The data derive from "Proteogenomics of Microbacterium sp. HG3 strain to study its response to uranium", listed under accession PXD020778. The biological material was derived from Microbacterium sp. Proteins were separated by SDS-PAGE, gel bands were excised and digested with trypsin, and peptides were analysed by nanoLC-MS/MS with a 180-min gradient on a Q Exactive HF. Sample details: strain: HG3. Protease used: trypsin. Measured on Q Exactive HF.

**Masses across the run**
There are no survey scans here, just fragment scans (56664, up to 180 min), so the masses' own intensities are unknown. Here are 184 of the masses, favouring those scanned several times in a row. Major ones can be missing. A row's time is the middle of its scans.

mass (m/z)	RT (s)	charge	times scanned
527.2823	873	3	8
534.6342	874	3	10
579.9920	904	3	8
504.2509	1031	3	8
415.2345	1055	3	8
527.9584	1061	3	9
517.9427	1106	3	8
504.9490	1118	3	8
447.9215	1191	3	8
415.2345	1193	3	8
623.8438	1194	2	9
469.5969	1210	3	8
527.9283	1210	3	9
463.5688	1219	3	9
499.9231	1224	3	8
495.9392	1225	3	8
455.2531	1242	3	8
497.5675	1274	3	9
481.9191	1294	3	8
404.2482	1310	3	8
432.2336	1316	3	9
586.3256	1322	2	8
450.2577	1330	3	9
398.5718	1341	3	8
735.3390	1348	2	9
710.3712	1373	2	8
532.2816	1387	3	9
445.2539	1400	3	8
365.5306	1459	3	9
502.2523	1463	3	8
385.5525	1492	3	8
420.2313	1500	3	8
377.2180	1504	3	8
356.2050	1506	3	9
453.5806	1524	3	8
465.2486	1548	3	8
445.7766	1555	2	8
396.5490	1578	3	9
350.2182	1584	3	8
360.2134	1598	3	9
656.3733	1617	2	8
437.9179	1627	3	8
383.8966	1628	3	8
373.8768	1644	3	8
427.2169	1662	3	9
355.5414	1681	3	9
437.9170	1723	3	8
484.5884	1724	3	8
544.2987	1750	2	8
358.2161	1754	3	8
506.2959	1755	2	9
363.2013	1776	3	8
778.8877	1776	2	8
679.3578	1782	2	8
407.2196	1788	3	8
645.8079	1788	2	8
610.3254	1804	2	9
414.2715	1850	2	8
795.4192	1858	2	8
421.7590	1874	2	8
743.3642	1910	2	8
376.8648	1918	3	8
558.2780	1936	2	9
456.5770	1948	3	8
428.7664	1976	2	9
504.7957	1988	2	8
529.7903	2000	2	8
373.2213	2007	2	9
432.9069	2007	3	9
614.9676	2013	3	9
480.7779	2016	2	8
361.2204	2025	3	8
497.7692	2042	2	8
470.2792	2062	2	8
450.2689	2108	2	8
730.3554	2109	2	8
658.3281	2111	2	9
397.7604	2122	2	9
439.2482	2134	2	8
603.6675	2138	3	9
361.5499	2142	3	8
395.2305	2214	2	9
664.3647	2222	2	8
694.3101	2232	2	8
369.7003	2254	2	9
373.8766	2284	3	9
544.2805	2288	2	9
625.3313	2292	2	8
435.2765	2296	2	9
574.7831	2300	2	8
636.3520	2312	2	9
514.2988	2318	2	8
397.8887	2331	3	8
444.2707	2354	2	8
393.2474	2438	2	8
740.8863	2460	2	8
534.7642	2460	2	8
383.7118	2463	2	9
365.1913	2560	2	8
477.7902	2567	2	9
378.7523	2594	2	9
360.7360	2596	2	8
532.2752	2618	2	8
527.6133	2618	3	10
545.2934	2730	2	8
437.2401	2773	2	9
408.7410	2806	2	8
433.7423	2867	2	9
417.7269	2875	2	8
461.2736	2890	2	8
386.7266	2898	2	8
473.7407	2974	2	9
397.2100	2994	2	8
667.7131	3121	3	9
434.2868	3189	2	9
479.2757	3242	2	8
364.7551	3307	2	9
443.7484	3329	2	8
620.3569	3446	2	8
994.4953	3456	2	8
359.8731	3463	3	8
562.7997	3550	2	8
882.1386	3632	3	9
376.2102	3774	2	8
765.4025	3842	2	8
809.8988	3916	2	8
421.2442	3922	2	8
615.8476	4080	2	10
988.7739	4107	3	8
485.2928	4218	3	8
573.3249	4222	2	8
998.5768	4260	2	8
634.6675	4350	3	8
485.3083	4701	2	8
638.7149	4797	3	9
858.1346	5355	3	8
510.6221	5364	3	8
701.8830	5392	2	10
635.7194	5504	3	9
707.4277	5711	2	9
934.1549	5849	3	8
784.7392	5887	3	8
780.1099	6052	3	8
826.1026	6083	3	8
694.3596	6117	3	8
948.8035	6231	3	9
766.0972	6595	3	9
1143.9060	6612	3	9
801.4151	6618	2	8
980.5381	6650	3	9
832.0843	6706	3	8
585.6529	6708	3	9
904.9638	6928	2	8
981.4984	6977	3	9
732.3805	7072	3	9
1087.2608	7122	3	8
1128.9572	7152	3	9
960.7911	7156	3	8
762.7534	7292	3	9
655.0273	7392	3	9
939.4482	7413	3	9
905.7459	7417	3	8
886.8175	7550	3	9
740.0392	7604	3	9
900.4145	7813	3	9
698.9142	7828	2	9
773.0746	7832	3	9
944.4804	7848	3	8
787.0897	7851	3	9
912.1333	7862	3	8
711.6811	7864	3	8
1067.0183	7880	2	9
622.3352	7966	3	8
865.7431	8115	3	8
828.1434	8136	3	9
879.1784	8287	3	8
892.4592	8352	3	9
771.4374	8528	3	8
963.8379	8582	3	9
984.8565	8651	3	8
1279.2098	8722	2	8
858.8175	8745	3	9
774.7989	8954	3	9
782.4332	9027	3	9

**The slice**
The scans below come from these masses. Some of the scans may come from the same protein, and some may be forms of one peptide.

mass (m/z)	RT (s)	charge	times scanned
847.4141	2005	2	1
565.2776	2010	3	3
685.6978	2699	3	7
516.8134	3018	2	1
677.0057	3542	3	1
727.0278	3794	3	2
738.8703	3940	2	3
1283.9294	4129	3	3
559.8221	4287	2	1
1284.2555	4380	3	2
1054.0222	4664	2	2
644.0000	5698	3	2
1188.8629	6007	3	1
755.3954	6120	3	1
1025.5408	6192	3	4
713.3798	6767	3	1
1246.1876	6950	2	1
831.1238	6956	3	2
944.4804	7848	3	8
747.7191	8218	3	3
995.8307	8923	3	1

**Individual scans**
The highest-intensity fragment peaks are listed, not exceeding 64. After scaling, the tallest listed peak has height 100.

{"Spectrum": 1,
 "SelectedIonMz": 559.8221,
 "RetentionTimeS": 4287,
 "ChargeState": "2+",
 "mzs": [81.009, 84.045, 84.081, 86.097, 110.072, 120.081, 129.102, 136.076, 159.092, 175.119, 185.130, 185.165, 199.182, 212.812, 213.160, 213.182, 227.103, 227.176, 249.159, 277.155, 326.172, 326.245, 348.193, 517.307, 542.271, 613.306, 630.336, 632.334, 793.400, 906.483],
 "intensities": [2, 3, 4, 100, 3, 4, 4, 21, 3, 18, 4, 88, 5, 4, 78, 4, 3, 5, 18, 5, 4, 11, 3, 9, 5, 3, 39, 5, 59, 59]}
Top candidate: VLLYAPTWR
Match confidence: 55%
Other candidates: IVLYAPTWR 20%; anything else 25%
The fragments do not clearly separate these candidates.
Fragment matches (first sequence): 86.10 [L/I immonium]; 185.17 [a2]; 213.16 [b2]; 906.48 [y7]; 793.40 [y6]; 630.34 [y5]; 136.08 [Y immonium]; 249.16 [internal LY-CO]; 175.12 [y1]; 326.25 [b3]; 542.27 [y4-NH3]; 199.18 [internal LL-CO]; 277.16 [internal LY]; 227.18 [internal LL]; 159.09 [W immonium]; 348.19 [internal LYA]; 613.31 [y5-NH3]

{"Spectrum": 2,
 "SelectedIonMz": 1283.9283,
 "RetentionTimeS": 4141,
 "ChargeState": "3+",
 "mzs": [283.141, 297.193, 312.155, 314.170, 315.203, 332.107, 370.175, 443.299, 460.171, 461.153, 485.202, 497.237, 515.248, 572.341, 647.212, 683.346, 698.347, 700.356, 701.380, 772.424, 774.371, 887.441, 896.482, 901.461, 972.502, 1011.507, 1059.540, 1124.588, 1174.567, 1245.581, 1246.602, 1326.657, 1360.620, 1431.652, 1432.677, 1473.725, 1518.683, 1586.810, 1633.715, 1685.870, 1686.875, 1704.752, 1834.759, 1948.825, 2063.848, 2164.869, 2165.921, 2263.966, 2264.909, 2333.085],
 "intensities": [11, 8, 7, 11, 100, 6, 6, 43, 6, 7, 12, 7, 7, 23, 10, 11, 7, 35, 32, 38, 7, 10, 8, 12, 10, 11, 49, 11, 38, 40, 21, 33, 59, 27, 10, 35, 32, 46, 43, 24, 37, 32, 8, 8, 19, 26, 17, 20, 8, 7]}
Top candidate: VVDSNGKPVDLSDFIVTDDEADSADADSAEAEEKPAK
Match confidence: 99%
Other candidates: none
Fragment matches: 315.20 [y3]; 1360.62 [y13]; 1059.54 [y10]; 1586.81 [b15]; 1633.72 [y16]; 443.30 [y4]; 1245.58 [y12]; 1174.57 [y11]; 772.42 [y7]; 1686.88 [b16 13C]; 1473.73 [b14]; 700.36 [b7]; 1326.66 [b13]; 1518.68 [y15]; 1704.75 [y17]; 701.38 [y6]; 1431.65 [y14]; 2164.87 [y21]; 1685.87 [b16]; 572.34 [y5]; 2263.97 [y22]; 2063.85 [y20]; 901.46 [y8]; 1124.59 [b11]; 1011.51 [b10]; 683.35 [b7-NH3]; 314.17 [b3]; 972.50 [y9]; 297.19 [y3-H2O]; 1948.83 [y19]; 896.48 [b9]; 497.24 [b5-H2O]; 461.15 [internal TDDE]; 312.16 [internal PVD]; 515.25 [b5]; 332.11 [internal TDD]

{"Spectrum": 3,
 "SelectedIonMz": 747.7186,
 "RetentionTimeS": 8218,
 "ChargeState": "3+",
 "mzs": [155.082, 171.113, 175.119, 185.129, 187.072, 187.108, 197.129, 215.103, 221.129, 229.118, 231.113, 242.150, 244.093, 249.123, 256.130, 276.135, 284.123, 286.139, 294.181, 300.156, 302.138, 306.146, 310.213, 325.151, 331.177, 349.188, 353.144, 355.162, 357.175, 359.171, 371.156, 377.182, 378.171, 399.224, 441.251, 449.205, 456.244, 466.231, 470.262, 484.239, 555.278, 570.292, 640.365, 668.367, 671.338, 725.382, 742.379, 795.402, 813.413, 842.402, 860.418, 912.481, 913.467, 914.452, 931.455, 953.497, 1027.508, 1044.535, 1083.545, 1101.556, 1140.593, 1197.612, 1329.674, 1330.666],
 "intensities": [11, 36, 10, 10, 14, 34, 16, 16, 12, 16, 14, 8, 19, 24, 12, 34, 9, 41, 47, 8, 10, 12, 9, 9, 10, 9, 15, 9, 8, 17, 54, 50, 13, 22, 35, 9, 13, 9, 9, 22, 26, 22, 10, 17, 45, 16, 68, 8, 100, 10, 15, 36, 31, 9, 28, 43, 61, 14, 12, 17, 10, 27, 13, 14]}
Top candidate: AGFTPGTDIALGLDVAATEFFK
Match confidence: 99%
Other candidates: none
Source protein: Phosphopyruvate hydratase (eno, A0ACD4B373, Microbacterium maritypicum)
Fragment matches: 813.41 [y7]; 742.38 [y6]; 1027.51 [y9]; 371.16 [internal PGTD]; 377.18 [b4]; 294.18 [y2]; 671.34 [y5]; 286.14 [internal GLD]; 171.11 [internal LG]; 912.48 [y8]; 441.25 [y3]; 276.14 [b3]; 187.11 [internal DV-CO]; 931.46 [b10]; 1197.61 [y11]; 555.28 [internal PGTDIA]; 249.12 [internal FT]; 484.24 [internal PGTDI]; 570.29 [y4]; 399.22 [internal LGLD]; 1101.56 [b12]; 359.17 [b4-H2O]; 229.12 [internal DI]; 215.10 [internal DV]; 860.42 [b9]; 231.11 [internal FT-H2O]; 1044.54 [b11]; 1330.67 [b14 13C]; 1329.67 [b14]; 1083.55 [b12-H2O]; 306.15 [internal GFT]; 221.13 [y3(2+)]; 256.13 [internal TPG]; 155.08 [internal PG]; 842.40 [b9-H2O]; 185.13 [internal IA]; 1140.59 [y10]; 349.19 [a4]; 449.21 [internal ATEF]; 242.15 [internal ALG]; 300.16 [internal DIA]; 795.40 [y7-H2O]; 357.18 [internal TPGT]

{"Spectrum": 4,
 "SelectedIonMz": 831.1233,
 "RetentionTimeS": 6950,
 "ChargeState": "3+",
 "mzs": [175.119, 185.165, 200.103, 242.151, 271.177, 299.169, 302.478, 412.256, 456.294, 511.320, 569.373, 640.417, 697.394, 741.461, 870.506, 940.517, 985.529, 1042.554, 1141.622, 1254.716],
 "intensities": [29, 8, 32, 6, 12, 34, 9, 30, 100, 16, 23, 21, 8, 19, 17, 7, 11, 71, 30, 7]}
Top candidate: GAAVLVGEPGSWLLVGDETAIPAIR
Match confidence: 99%
Other candidates: none
Fragment matches: 456.29 [y4]; 1042.55 [y10]; 299.17 [b4]; 200.10 [b3]; 412.26 [b5]; 1141.62 [y11]; 175.12 [y1]; 569.37 [y5]; 640.42 [y6]; 741.46 [y7]; 870.51 [y8]; 511.32 [b6]; 271.18 [y2-NH3]; 985.53 [y9]; 697.39 [b8]; 1254.72 [y12]; 242.15 [internal AAV]

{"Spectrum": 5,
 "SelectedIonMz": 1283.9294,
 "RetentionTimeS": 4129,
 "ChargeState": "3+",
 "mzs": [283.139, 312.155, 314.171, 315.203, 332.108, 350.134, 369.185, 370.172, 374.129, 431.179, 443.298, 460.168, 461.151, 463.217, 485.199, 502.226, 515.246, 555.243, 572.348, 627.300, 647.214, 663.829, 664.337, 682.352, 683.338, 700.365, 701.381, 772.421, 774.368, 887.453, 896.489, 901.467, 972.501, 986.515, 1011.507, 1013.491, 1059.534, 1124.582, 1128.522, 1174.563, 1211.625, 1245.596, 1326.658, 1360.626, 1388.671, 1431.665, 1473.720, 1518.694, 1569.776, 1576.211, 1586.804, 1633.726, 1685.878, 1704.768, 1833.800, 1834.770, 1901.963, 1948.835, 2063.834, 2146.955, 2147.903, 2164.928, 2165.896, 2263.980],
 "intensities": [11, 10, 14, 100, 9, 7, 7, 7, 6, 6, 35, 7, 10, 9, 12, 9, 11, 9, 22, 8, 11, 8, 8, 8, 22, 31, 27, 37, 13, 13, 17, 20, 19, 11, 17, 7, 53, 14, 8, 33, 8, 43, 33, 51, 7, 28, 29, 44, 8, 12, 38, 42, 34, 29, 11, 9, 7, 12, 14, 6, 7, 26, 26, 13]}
Same precursor as scan 2 and at about the same time. Shared peaks include scan 2's y13, y14, y15, y16, y17, y19, y20 and y22.
Top candidate: VVDSNGKPVDLSDFIVTDDEADSADADSAEAEEKPAK
Match confidence: 99%
Other candidates: none
Fragment matches: 315.20 [y3]; 1059.53 [y10]; 1360.63 [y13]; 1518.69 [y15]; 1245.60 [y12]; 1633.73 [y16]; 1586.80 [b15]; 772.42 [y7]; 443.30 [y4]; 1685.88 [b16]; 1326.66 [b13]; 1174.56 [y11]; 700.37 [b7]; 1473.72 [b14]; 1704.77 [y17]; 1431.67 [y14]; 701.38 [y6]; 2164.93 [y21]; 683.34 [b7-NH3]; 572.35 [y5]; 901.47 [y8]; 972.50 [y9]; 896.49 [b9]; 1011.51 [b10]; 1124.58 [b11]; 314.17 [b3]; 2063.83 [y20]; 2263.98 [y22]; 1948.84 [y19]; 515.25 [b5]; 1833.80 [y18]; 461.15 [internal TDDE]; 312.16 [internal PVD]; 463.22 [internal LSDF]; 332.11 [internal TDD]; 555.24 [b6-NH3]; 1569.78 [b15-NH3]; 627.30 [internal PVDLSD]; 663.83 [b13(2+)]; 1211.63 [b12]; 682.35 [b7-H2O]; 2147.90 [y21-NH3]; 1901.96 [b18]; 350.13 [internal SDF]; 374.13 [internal DSNG]; 431.18 [internal DLSD]

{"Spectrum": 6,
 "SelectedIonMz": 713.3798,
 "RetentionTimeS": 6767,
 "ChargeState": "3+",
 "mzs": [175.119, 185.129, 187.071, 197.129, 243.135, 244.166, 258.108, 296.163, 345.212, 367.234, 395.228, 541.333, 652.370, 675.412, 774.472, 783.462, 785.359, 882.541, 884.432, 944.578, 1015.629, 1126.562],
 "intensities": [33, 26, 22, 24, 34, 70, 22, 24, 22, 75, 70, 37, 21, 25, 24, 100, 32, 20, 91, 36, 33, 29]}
Top candidate: [Gln->pyro-Glu]-QLAVADAADGDLAAVVHHLIR
Match confidence: 90%
Other candidates: none
Fragment matches: 367.23 [a4]; 395.23 [b4]; 944.58 [y8]; 175.12 [y1]; 1015.63 [y9]; 675.41 [y5]; 197.13 [a2]; 296.16 [b3]; 774.47 [y6]; 258.11 [internal ADA]

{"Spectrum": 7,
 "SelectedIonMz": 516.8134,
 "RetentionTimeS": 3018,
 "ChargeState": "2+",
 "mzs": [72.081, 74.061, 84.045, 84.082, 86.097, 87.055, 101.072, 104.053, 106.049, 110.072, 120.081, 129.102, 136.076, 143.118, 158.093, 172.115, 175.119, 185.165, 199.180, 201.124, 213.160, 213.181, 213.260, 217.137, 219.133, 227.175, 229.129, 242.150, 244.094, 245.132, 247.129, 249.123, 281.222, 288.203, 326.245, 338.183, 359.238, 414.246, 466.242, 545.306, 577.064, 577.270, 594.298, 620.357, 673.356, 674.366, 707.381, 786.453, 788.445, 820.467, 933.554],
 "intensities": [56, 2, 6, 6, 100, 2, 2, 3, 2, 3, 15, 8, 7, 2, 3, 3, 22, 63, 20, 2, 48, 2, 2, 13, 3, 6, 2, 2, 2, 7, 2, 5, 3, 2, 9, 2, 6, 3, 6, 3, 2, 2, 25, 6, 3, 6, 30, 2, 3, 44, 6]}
Top candidate: VLLIQQYR
Match confidence: 99%
Other candidates: none
Source protein: NUDIX hydrolase (NMQ05_06790, A0ACD4BA02, Microbacterium maritypicum)
Fragment matches: 86.10 [L/I immonium]; 185.17 [a2]; 72.08 [V immonium]; 213.16 [b2]; 820.47 [y6]; 707.38 [y5]; 594.30 [y4]; 175.12 [y1]; 199.18 [internal LL-CO]; 326.25 [b3]; 136.08 [Y immonium]; 466.24 [y3]; 84.05 [Q-NH3 immonium]; 227.18 [internal LL]; 933.55 [y7]; 158.09 [y1-NH3]; 242.15 [internal IQ]; 101.07 [Q immonium]; 577.27 [y4-NH3]; 338.18 [y2]

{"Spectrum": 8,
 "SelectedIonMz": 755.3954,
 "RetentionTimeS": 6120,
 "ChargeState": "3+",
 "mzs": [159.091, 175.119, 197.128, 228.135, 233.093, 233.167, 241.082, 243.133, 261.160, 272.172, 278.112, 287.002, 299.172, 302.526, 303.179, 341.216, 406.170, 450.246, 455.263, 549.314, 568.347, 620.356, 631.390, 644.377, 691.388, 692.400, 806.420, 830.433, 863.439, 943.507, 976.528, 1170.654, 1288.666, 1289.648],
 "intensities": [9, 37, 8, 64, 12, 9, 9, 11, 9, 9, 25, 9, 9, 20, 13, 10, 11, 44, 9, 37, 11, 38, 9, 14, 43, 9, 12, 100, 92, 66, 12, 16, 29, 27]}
Top candidate: YNQLLRIEEELGDAAVFAGR
Match confidence: 99%
Other candidates: none
Source protein: Phosphopyruvate hydratase (eno, A0ACD4B373, Microbacterium maritypicum)
Fragment matches: 863.44 [y9]; 450.25 [y4]; 691.39 [y7]; 620.36 [y6]; 175.12 [y1]; 549.31 [y5]; 1288.67 [b10]; 278.11 [b2]; 303.18 [y3]; 976.53 [y10]; 806.42 [y8]; 243.13 [internal IE]; 406.17 [b3]
Probable second peptide in the scan: LNLNLLGEAVLGER, charge 2, m/z 755.93; its peaks: 228.14 [b2]; 341.22 [b3]; 455.26 [b4]; 568.35 [b5]; 644.38 [y6]; 830.43 [y8]; 1170.65 [y11]

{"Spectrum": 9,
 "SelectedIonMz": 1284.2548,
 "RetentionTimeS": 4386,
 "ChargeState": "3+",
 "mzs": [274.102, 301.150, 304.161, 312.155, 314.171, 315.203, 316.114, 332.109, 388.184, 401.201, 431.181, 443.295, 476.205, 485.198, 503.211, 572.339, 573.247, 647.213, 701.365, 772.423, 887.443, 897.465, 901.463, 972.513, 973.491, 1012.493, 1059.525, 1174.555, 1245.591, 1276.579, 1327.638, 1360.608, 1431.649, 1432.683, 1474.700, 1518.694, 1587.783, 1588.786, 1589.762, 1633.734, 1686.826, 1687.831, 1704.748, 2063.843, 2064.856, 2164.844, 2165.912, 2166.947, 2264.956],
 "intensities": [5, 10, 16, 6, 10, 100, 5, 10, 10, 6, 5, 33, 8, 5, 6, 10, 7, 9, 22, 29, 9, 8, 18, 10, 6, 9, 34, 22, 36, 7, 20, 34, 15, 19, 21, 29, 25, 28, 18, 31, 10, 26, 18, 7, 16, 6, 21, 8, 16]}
Relative to scan 5, the neutral mass is about 0.98 Da heavier. The peaks in common include that scan's y11, y12, y13, y14, y15, y16, y17 and y20. Shifted by that mass: scan 5's b9 to 897.47, b10 to 1012.49, b13 to 1327.64, b14 to 1474.70, b15 to 1587.78.
Top candidate: VVDSN[Deamidated]GKPVDLSDFIVTDDEADSADADSAEAEEKPAK
Match confidence: 95%
Other candidates: none
Fragment matches: 315.20 [y3]; 1245.59 [y12]; 1360.61 [y13]; 1059.53 [y10]; 443.30 [y4]; 1633.73 [y16]; 772.42 [y7]; 1518.69 [y15]; 1588.79 [b15 13C]; 1587.78 [b15]; 1174.56 [y11]; 1474.70 [b14]; 1327.64 [b13]; 901.46 [y8]; 1704.75 [y17]; 2064.86 [y20 13C]; 1431.65 [y14]; 1686.83 [b16]; 388.18 [internal SN[Deamidated]GK]; 314.17 [b3]; 301.15 [internal N[Deamidated]GK]; 332.11 [internal TDD]; 972.51 [y9]; 572.34 [y5]; 1012.49 [b10]; 897.47 [b9]; 573.25 [b6]; 2063.84 [y20]; 401.20 [b4]; 312.16 [internal PVD]; 316.11 [internal DEA]; 274.10 [internal ADS]

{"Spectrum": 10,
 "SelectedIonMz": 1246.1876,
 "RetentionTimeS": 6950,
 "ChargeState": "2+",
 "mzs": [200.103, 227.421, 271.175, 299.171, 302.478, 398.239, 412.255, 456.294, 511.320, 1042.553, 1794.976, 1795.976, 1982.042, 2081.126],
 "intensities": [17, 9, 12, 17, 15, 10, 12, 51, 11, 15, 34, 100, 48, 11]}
The same neutral mass as scan 4, at another charge and at about the same time. Shared peaks include scan 4's b3, b4, b5, b6, y4 and y10.
Top candidate: GAAVLVGEPGSWLLVGDETAIPAIR
Match confidence: 90%
Other candidates: none
Fragment matches: 456.29 [y4]; 1794.98 [y17]; 299.17 [b4]; 200.10 [b3]; 1042.55 [y10]; 412.26 [b5]; 271.18 [y2-NH3]; 511.32 [b6]

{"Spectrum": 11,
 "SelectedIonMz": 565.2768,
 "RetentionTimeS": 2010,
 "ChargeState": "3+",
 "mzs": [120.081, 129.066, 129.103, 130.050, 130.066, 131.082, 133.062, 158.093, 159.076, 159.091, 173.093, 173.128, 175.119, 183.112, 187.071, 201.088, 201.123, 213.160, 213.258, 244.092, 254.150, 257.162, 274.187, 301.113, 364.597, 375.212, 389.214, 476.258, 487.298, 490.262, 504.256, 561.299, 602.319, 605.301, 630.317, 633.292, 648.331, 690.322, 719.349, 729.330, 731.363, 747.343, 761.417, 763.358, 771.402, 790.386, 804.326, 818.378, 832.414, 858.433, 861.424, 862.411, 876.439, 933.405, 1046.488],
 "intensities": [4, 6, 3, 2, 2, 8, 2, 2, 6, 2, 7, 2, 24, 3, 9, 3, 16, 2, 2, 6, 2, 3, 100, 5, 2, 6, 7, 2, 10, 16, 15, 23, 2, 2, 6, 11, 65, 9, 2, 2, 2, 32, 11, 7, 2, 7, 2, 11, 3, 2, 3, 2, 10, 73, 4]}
Top candidate: RAFEEGGADLSATDVR
Match confidence: 99%
Other candidates: none
Fragment matches: 274.19 [y2]; 933.41 [b9]; 648.33 [y6]; 747.34 [b7]; 175.12 [y1]; 561.30 [y5]; 201.12 [internal LS]; 490.26 [y4]; 504.26 [b4]; 761.42 [y7]; 633.29 [b5]; 818.38 [b8]; 876.44 [y8]; 690.32 [b6]; 187.07 [internal EG]; 131.08 [internal SA-CO]; 173.09 [internal AT]; 389.21 [y3]; 790.39 [a8]; 129.07 [internal GA]; 630.32 [y6-H2O]; 159.08 [internal SA]; 375.21 [b3]; 244.09 [internal EGG]; 301.11 [internal GGAD]; 120.08 [F immonium]; 1046.49 [b10]; 183.11 [internal LS-H2O]; 257.16 [y2-NH3]; 729.33 [b7-H2O]; 173.13 [internal LS-CO]; 605.30 [a5]; 158.09 [y1-NH3]; 858.43 [y8-H2O]; 719.35 [a7]; 476.26 [a4]

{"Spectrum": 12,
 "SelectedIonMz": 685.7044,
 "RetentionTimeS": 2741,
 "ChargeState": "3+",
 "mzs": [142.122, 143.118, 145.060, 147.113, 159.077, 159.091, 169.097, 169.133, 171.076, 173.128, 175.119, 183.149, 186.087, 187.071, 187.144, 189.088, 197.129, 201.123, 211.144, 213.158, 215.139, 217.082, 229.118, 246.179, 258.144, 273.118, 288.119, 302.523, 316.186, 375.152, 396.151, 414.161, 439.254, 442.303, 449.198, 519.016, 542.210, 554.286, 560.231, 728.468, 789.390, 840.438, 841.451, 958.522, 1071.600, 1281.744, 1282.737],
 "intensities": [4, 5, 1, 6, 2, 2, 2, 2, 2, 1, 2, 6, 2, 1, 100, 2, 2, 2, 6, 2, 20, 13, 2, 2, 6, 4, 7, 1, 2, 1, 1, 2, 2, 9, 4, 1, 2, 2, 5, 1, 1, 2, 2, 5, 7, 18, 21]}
Top candidate: TITDASGQPILDDTGKPVVK
Match confidence: 99%
Other candidates: none
Fragment matches: 187.14 [a2]; 1282.74 [y12 13C]; 215.14 [b2]; 1281.74 [y12]; 217.08 [internal TD]; 442.30 [y4]; 1071.60 [y10]; 288.12 [internal TDA]; 183.15 [internal PI-CO]; 147.11 [y1]; 211.14 [internal PI]; 958.52 [y9]; 273.12 [internal SGQ]; 201.12 [internal LD-CO]; 189.09 [internal TD-CO]; 186.09 [internal GQ]; 159.08 [internal AS]; 246.18 [y2]; 439.25 [internal PILD]; 197.13 [b2-H2O]; 316.19 [b3]; 229.12 [internal LD]; 554.29 [internal PILDD]; 728.47 [y7]; 375.15 [internal TDAS]; 145.06 [internal SG]; 173.13 [y3(2+)]; 187.07 [internal DA]

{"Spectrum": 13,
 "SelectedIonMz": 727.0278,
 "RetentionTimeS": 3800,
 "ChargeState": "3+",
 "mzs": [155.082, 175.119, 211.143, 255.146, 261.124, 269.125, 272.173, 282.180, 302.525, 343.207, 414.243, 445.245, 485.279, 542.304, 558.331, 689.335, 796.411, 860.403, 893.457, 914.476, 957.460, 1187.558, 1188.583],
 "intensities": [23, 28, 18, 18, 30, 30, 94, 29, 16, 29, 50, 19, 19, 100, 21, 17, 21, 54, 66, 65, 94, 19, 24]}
Top candidate: no reliable match

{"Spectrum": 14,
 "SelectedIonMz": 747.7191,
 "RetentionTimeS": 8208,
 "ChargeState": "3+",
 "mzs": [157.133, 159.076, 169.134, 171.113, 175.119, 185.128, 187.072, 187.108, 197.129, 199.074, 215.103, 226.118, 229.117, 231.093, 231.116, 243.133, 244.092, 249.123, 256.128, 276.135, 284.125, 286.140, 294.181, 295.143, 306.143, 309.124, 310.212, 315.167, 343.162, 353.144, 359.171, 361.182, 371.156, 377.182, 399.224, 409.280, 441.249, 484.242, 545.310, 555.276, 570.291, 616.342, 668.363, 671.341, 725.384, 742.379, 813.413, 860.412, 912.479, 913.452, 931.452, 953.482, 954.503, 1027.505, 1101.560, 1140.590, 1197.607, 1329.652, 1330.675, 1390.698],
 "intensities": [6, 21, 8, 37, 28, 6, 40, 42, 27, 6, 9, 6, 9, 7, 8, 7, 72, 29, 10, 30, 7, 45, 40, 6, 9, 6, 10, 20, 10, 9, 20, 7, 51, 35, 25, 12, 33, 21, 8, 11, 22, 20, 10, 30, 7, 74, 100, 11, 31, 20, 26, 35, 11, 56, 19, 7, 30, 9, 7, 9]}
Same precursor as scan 3 and at about the same time. Recurring here: that scan's y4, y5, y6, y7, y8, y9, y10 and y11.
Top candidate: AGFTPGTDIALGLDVAATEFFK
Match confidence: 99%
Other candidates: none
Source protein: Phosphopyruvate hydratase (eno, A0ACD4B373, Microbacterium maritypicum)
Fragment matches: 813.41 [y7]; 742.38 [y6]; 1027.51 [y9]; 371.16 [internal PGTD]; 286.14 [internal GLD]; 187.11 [internal DV-CO]; 294.18 [y2]; 171.11 [internal LG]; 377.18 [b4]; 441.25 [y3]; 912.48 [y8]; 276.14 [b3]; 1197.61 [y11]; 671.34 [y5]; 249.12 [internal FT]; 931.45 [b10]; 399.22 [internal LGLD]; 570.29 [y4]; 484.24 [internal PGTDI]; 159.08 [internal GT]; 913.45 [b10-H2O]; 359.17 [b4-H2O]; 1101.56 [b12]; 860.41 [b9]; 555.28 [internal PGTDIA]; 256.13 [internal TPG]; 229.12 [internal DI]; 1329.65 [b14]; 215.10 [internal DV]; 306.14 [internal GFT]; 1140.59 [y10]; 185.13 [internal IA]; 295.14 [internal FF]; 157.13 [internal IA-CO]
Probable second peptide in the scan: DAGVPVIVVSTELDEVAALADR, charge 3, m/z 747.06; its peaks: 175.12 [y1]; 187.07 [b2]; 244.09 [b3]; 343.16 [b4]; 361.18 [y3]; 616.34 [y6]

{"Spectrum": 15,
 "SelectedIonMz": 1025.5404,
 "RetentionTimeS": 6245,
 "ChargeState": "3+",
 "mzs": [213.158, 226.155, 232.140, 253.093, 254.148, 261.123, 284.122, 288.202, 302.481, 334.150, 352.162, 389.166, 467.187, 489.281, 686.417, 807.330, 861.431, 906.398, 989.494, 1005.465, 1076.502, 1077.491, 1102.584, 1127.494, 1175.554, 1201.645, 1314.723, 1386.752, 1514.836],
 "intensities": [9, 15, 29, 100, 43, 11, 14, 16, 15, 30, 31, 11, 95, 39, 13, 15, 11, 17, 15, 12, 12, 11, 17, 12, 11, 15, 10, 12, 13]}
Top candidate: none found
Some peaks fit a peptide that may have been co-isolated: HDVDPNEVVAVGDLVEALVLQKEDKEGR, charge 3, m/z 1025.20; its peaks: 232.14 [y2]; 253.09 [b2]; 352.16 [b3]; 467.19 [b4]; 489.28 [y4]; 807.33 [b7]; 906.40 [b8]; 989.49 [y8]; 1005.47 [b9]; 1076.50 [b10]; 1102.58 [y9]

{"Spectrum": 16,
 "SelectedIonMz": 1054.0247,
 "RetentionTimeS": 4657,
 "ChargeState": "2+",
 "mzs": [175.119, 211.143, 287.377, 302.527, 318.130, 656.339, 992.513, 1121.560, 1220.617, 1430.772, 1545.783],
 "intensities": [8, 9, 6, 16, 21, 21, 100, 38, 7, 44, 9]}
Top candidate: TTDMIDPLVEPPAAPPTADR
Match confidence: 90%
Other candidates: none
Fragment matches: 992.51 [y10]; 1430.77 [y14]; 1121.56 [y11]; 656.34 [y6]; 318.13 [b3]; 211.14 [internal PL]; 1545.78 [y15]; 175.12 [y1]; 1220.62 [y12]

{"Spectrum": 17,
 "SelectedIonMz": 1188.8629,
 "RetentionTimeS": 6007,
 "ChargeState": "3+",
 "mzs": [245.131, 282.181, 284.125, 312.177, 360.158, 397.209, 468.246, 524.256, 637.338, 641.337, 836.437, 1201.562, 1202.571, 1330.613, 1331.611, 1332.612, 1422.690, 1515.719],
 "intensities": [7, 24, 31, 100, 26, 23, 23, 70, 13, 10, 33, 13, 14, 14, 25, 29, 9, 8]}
Top candidate: unidentified

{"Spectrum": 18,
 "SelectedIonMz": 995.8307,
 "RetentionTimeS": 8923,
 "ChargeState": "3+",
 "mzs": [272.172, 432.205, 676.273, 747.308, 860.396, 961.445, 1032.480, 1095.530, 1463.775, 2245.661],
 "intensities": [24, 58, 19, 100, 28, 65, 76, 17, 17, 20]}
Top candidate: SFGLGHVDPANILAAFTELATIAEDC[Carbamidomethyl]PR
Match confidence: 90%
Other candidates: none
Fragment matches: 747.31 [y6]; 1032.48 [y9]; 961.45 [y8]; 432.21 [y3]; 860.40 [y7]; 272.17 [y2]; 676.27 [y5]; 1095.53 [b11]; 1463.78 [b15]

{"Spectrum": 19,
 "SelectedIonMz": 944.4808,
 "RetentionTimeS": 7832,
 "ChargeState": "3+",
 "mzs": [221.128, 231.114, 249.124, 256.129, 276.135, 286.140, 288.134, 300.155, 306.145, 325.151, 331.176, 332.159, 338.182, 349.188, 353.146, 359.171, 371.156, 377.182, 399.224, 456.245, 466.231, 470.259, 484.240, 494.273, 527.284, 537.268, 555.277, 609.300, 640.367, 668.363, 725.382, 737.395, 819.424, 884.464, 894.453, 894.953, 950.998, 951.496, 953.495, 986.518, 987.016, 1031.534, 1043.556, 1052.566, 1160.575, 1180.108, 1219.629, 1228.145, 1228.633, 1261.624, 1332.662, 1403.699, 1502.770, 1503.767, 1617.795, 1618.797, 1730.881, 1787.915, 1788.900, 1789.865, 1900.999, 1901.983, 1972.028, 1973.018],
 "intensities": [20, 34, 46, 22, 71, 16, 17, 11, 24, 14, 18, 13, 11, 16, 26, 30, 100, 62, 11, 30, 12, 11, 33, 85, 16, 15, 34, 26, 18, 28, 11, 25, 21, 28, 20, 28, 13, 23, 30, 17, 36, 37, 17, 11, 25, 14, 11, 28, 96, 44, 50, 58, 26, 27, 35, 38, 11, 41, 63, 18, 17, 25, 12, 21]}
Compared with scan 14, this peptide measures about 590.29 Da heavier. Shared peaks include scan 14's b3 and b4. Moved by the same mass: that scan's y2 to 884.46 (y7 here), y3 to 1031.53 (y8 here), y4 to 1160.58 (y9 here), y5 to 1261.62 (y10 here), y6 to 1332.66 (y11 here).
Top candidate: AGFTPGTDIALGLDVAATEFFKDGVYR
Match confidence: 99%
Other candidates: none
Source protein: Phosphopyruvate hydratase (eno, A0ACD4B373, Microbacterium maritypicum)
Fragment matches: 371.16 [internal PGTD]; 494.27 [y4]; 276.14 [b3]; 377.18 [b4]; 1403.70 [y12]; 1332.66 [y11]; 249.12 [internal FT]; 1261.62 [y10]; 1787.92 [y16]; 1618.80 [y14 13C]; 1031.53 [y8]; 987.02 [y18(2+) 13C]; 1617.80 [y14]; 555.28 [internal PGTDIA]; 231.11 [internal FT-H2O]; 484.24 [internal PGTDI]; 359.17 [b4-H2O]; 894.95 [y16(2+) 13C]; 884.46 [y7]; 1503.77 [y13 13C]; 609.30 [y5]; 1502.77 [y13]; 1160.58 [y9]; 737.40 [y6]; 306.15 [internal GFT]; 951.50 [y17(2+) 13C]; 256.13 [internal TPG]; 1973.02 [y18 13C]; 221.13 [internal FT-CO]; 894.45 [y16(2+)]; 1901.00 [y17]; 986.52 [y18(2+)]; 288.13 [internal GFT-H2O]; 349.19 [a4]; 286.14 [internal GLD]; 951.00 [y17(2+)]; 1972.03 [y18]; 300.16 [internal DIA]; 1730.88 [y15]; 399.22 [internal LGLD]; 338.18 [y2]; 1219.63 [y23-NH3(2+)]

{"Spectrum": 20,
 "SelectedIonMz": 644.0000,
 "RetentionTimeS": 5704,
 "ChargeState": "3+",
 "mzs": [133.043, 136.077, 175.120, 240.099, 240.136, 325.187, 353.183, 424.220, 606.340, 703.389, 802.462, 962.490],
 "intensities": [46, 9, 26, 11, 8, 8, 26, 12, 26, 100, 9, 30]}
Top candidate: EQLAQLDGIC[Carbamidomethyl]VPGGFGIR
Match confidence: 90%
Other candidates: none
Fragment matches: 703.39 [y7]; 133.04 [C(cam) immonium]; 962.49 [y9]; 353.18 [b3-H2O]; 606.34 [y6]; 175.12 [y1]; 424.22 [b4-H2O]; 240.10 [b2-H2O]; 802.46 [y8]

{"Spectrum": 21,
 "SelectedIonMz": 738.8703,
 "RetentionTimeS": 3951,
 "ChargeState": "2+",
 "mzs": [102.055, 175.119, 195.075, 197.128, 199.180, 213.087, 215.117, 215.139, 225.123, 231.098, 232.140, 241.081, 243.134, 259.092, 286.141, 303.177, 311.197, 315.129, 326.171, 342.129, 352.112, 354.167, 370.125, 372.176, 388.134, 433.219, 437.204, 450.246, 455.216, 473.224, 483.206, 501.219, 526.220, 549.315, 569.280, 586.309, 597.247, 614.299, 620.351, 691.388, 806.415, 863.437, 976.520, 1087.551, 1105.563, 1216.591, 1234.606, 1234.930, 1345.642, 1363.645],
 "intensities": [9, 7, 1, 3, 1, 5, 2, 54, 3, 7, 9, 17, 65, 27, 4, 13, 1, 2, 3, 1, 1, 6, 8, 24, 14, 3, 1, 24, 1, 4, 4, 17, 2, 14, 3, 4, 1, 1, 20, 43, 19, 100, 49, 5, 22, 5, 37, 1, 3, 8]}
Relative to scan 8, this peptide measures about 787.44 Da lighter. Shared peaks include that scan's y3, y4, y5, y6, y7, y8, y9 and y10. Shifted by that mass: that scan's b10 to 501.22 (b4 here).
Top candidate: IEEELGDAAVFAGR
Match confidence: 99%
Other candidates: none
Source protein: Phosphopyruvate hydratase (eno, A0ACD4B373, Microbacterium maritypicum)
Fragment matches: 863.44 [y9]; 243.13 [b2]; 215.14 [a2]; 976.52 [y10]; 691.39 [y7]; 1234.61 [y12]; 259.09 [internal EE]; 372.18 [b3]; 450.25 [y4]; 1105.56 [y11]; 620.35 [y6]; 806.42 [y8]; 501.22 [b4]; 241.08 [internal EE-H2O]; 549.32 [y5]; 388.13 [internal EEE]; 303.18 [y3]; 102.06 [E immonium]; 232.14 [y2]; 370.13 [internal EEE-H2O]; 1363.65 [y13]; 231.10 [internal EE-CO]; 175.12 [y1]; 354.17 [b3-H2O]; 1216.59 [y12-H2O]; 1087.55 [y11-H2O]; 483.21 [b4-H2O]; 286.14 [internal LGD]; 473.22 [a4]; 586.31 [a5]; 1345.64 [y13-H2O]; 433.22 [y4-NH3]; 225.12 [b2-H2O]; 315.13 [internal GDAA]; 614.30 [b5]

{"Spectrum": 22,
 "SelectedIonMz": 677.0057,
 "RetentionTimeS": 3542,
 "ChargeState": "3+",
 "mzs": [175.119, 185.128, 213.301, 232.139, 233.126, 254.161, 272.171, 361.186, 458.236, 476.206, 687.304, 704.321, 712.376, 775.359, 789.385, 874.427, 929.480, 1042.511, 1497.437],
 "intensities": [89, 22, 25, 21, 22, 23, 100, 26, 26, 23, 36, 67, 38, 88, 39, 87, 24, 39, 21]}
Top candidate: QYVDHTGAVAIVALDDEGR
Match confidence: 90%
Other candidates: none
Source protein: NUDIX hydrolase (NMQ05_06790, A0ACD4BA02, Microbacterium maritypicum)
Fragment matches: 175.12 [y1]; 775.36 [y7]; 874.43 [y8]; 704.32 [y6]; 1042.51 [b10]; 687.30 [y6-NH3]; 361.19 [y3]; 476.21 [y4]; 185.13 [internal AI]; 232.14 [y2]

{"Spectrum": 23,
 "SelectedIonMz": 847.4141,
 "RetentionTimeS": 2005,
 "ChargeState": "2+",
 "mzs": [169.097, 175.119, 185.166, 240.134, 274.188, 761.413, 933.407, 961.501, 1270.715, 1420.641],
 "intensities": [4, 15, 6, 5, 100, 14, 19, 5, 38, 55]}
Same neutral mass as scan 11, in a different charge state and at about the same time. Shared peaks include scan 11's b9, y1, y2 and y7.
Top candidate: RAFEEGGADLSATDVR
Match confidence: 60%
Other candidates: anything else 40%
Fragment matches: 274.19 [y2]; 1420.64 [b14]; 933.41 [b9]; 175.12 [y1]; 761.41 [y7]

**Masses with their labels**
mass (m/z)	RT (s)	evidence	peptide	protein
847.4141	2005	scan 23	RAFEEGGADLSATDVR (uncertain)	-
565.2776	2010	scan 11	RAFEEGGADLSATDVR	-
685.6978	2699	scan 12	TITDASGQPILDDTGKPVVK	-
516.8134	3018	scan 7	VLLIQQYR	NUDIX hydrolase (A0ACD4BA02)
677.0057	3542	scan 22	QYVDHTGAVAIVALDDEGR	NUDIX hydrolase (A0ACD4BA02)
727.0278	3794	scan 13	not assigned	-
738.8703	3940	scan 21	IEEELGDAAVFAGR	eno
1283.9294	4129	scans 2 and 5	VVDSNGKPVDLSDFIVTDDEADSADADSAEAEEKPAK	-
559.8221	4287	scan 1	VLLYAPTWR (uncertain)	-
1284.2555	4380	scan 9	VVDSN[Deamidated]GKPVDLSDFIVTDDEADSADADSAEAEEKPAK	-
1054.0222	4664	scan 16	TTDMIDPLVEPPAAPPTADR	-
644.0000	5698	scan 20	EQLAQLDGIC[Carbamidomethyl]VPGGFGIR	-
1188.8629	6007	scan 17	not assigned	-
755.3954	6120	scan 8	YNQLLRIEEELGDAAVFAGR	eno
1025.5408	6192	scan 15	not assigned	-
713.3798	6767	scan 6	[Gln->pyro-Glu]-QLAVADAADGDLAAVVHHLIR	-
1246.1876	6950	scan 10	GAAVLVGEPGSWLLVGDETAIPAIR	-
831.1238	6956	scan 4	GAAVLVGEPGSWLLVGDETAIPAIR	-
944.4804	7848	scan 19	AGFTPGTDIALGLDVAATEFFKDGVYR	eno
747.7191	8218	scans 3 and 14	AGFTPGTDIALGLDVAATEFFK	eno
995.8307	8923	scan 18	SFGLGHVDPANILAAFTELATIAEDC[Carbamidomethyl]PR	-

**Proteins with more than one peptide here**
- Scans 3, 8, 14, 19 and 21: 4 peptides of Phosphopyruvate hydratase (eno, A0ACD4B373, Microbacterium maritypicum). These scans cover residues 229-255 and 399-418 of its 426 residues.
- Scans 7 and 22: 2 peptides of NUDIX hydrolase (NMQ05_06790, A0ACD4BA02, Microbacterium maritypicum). These scans cover residues 46-72 of its 193 residues.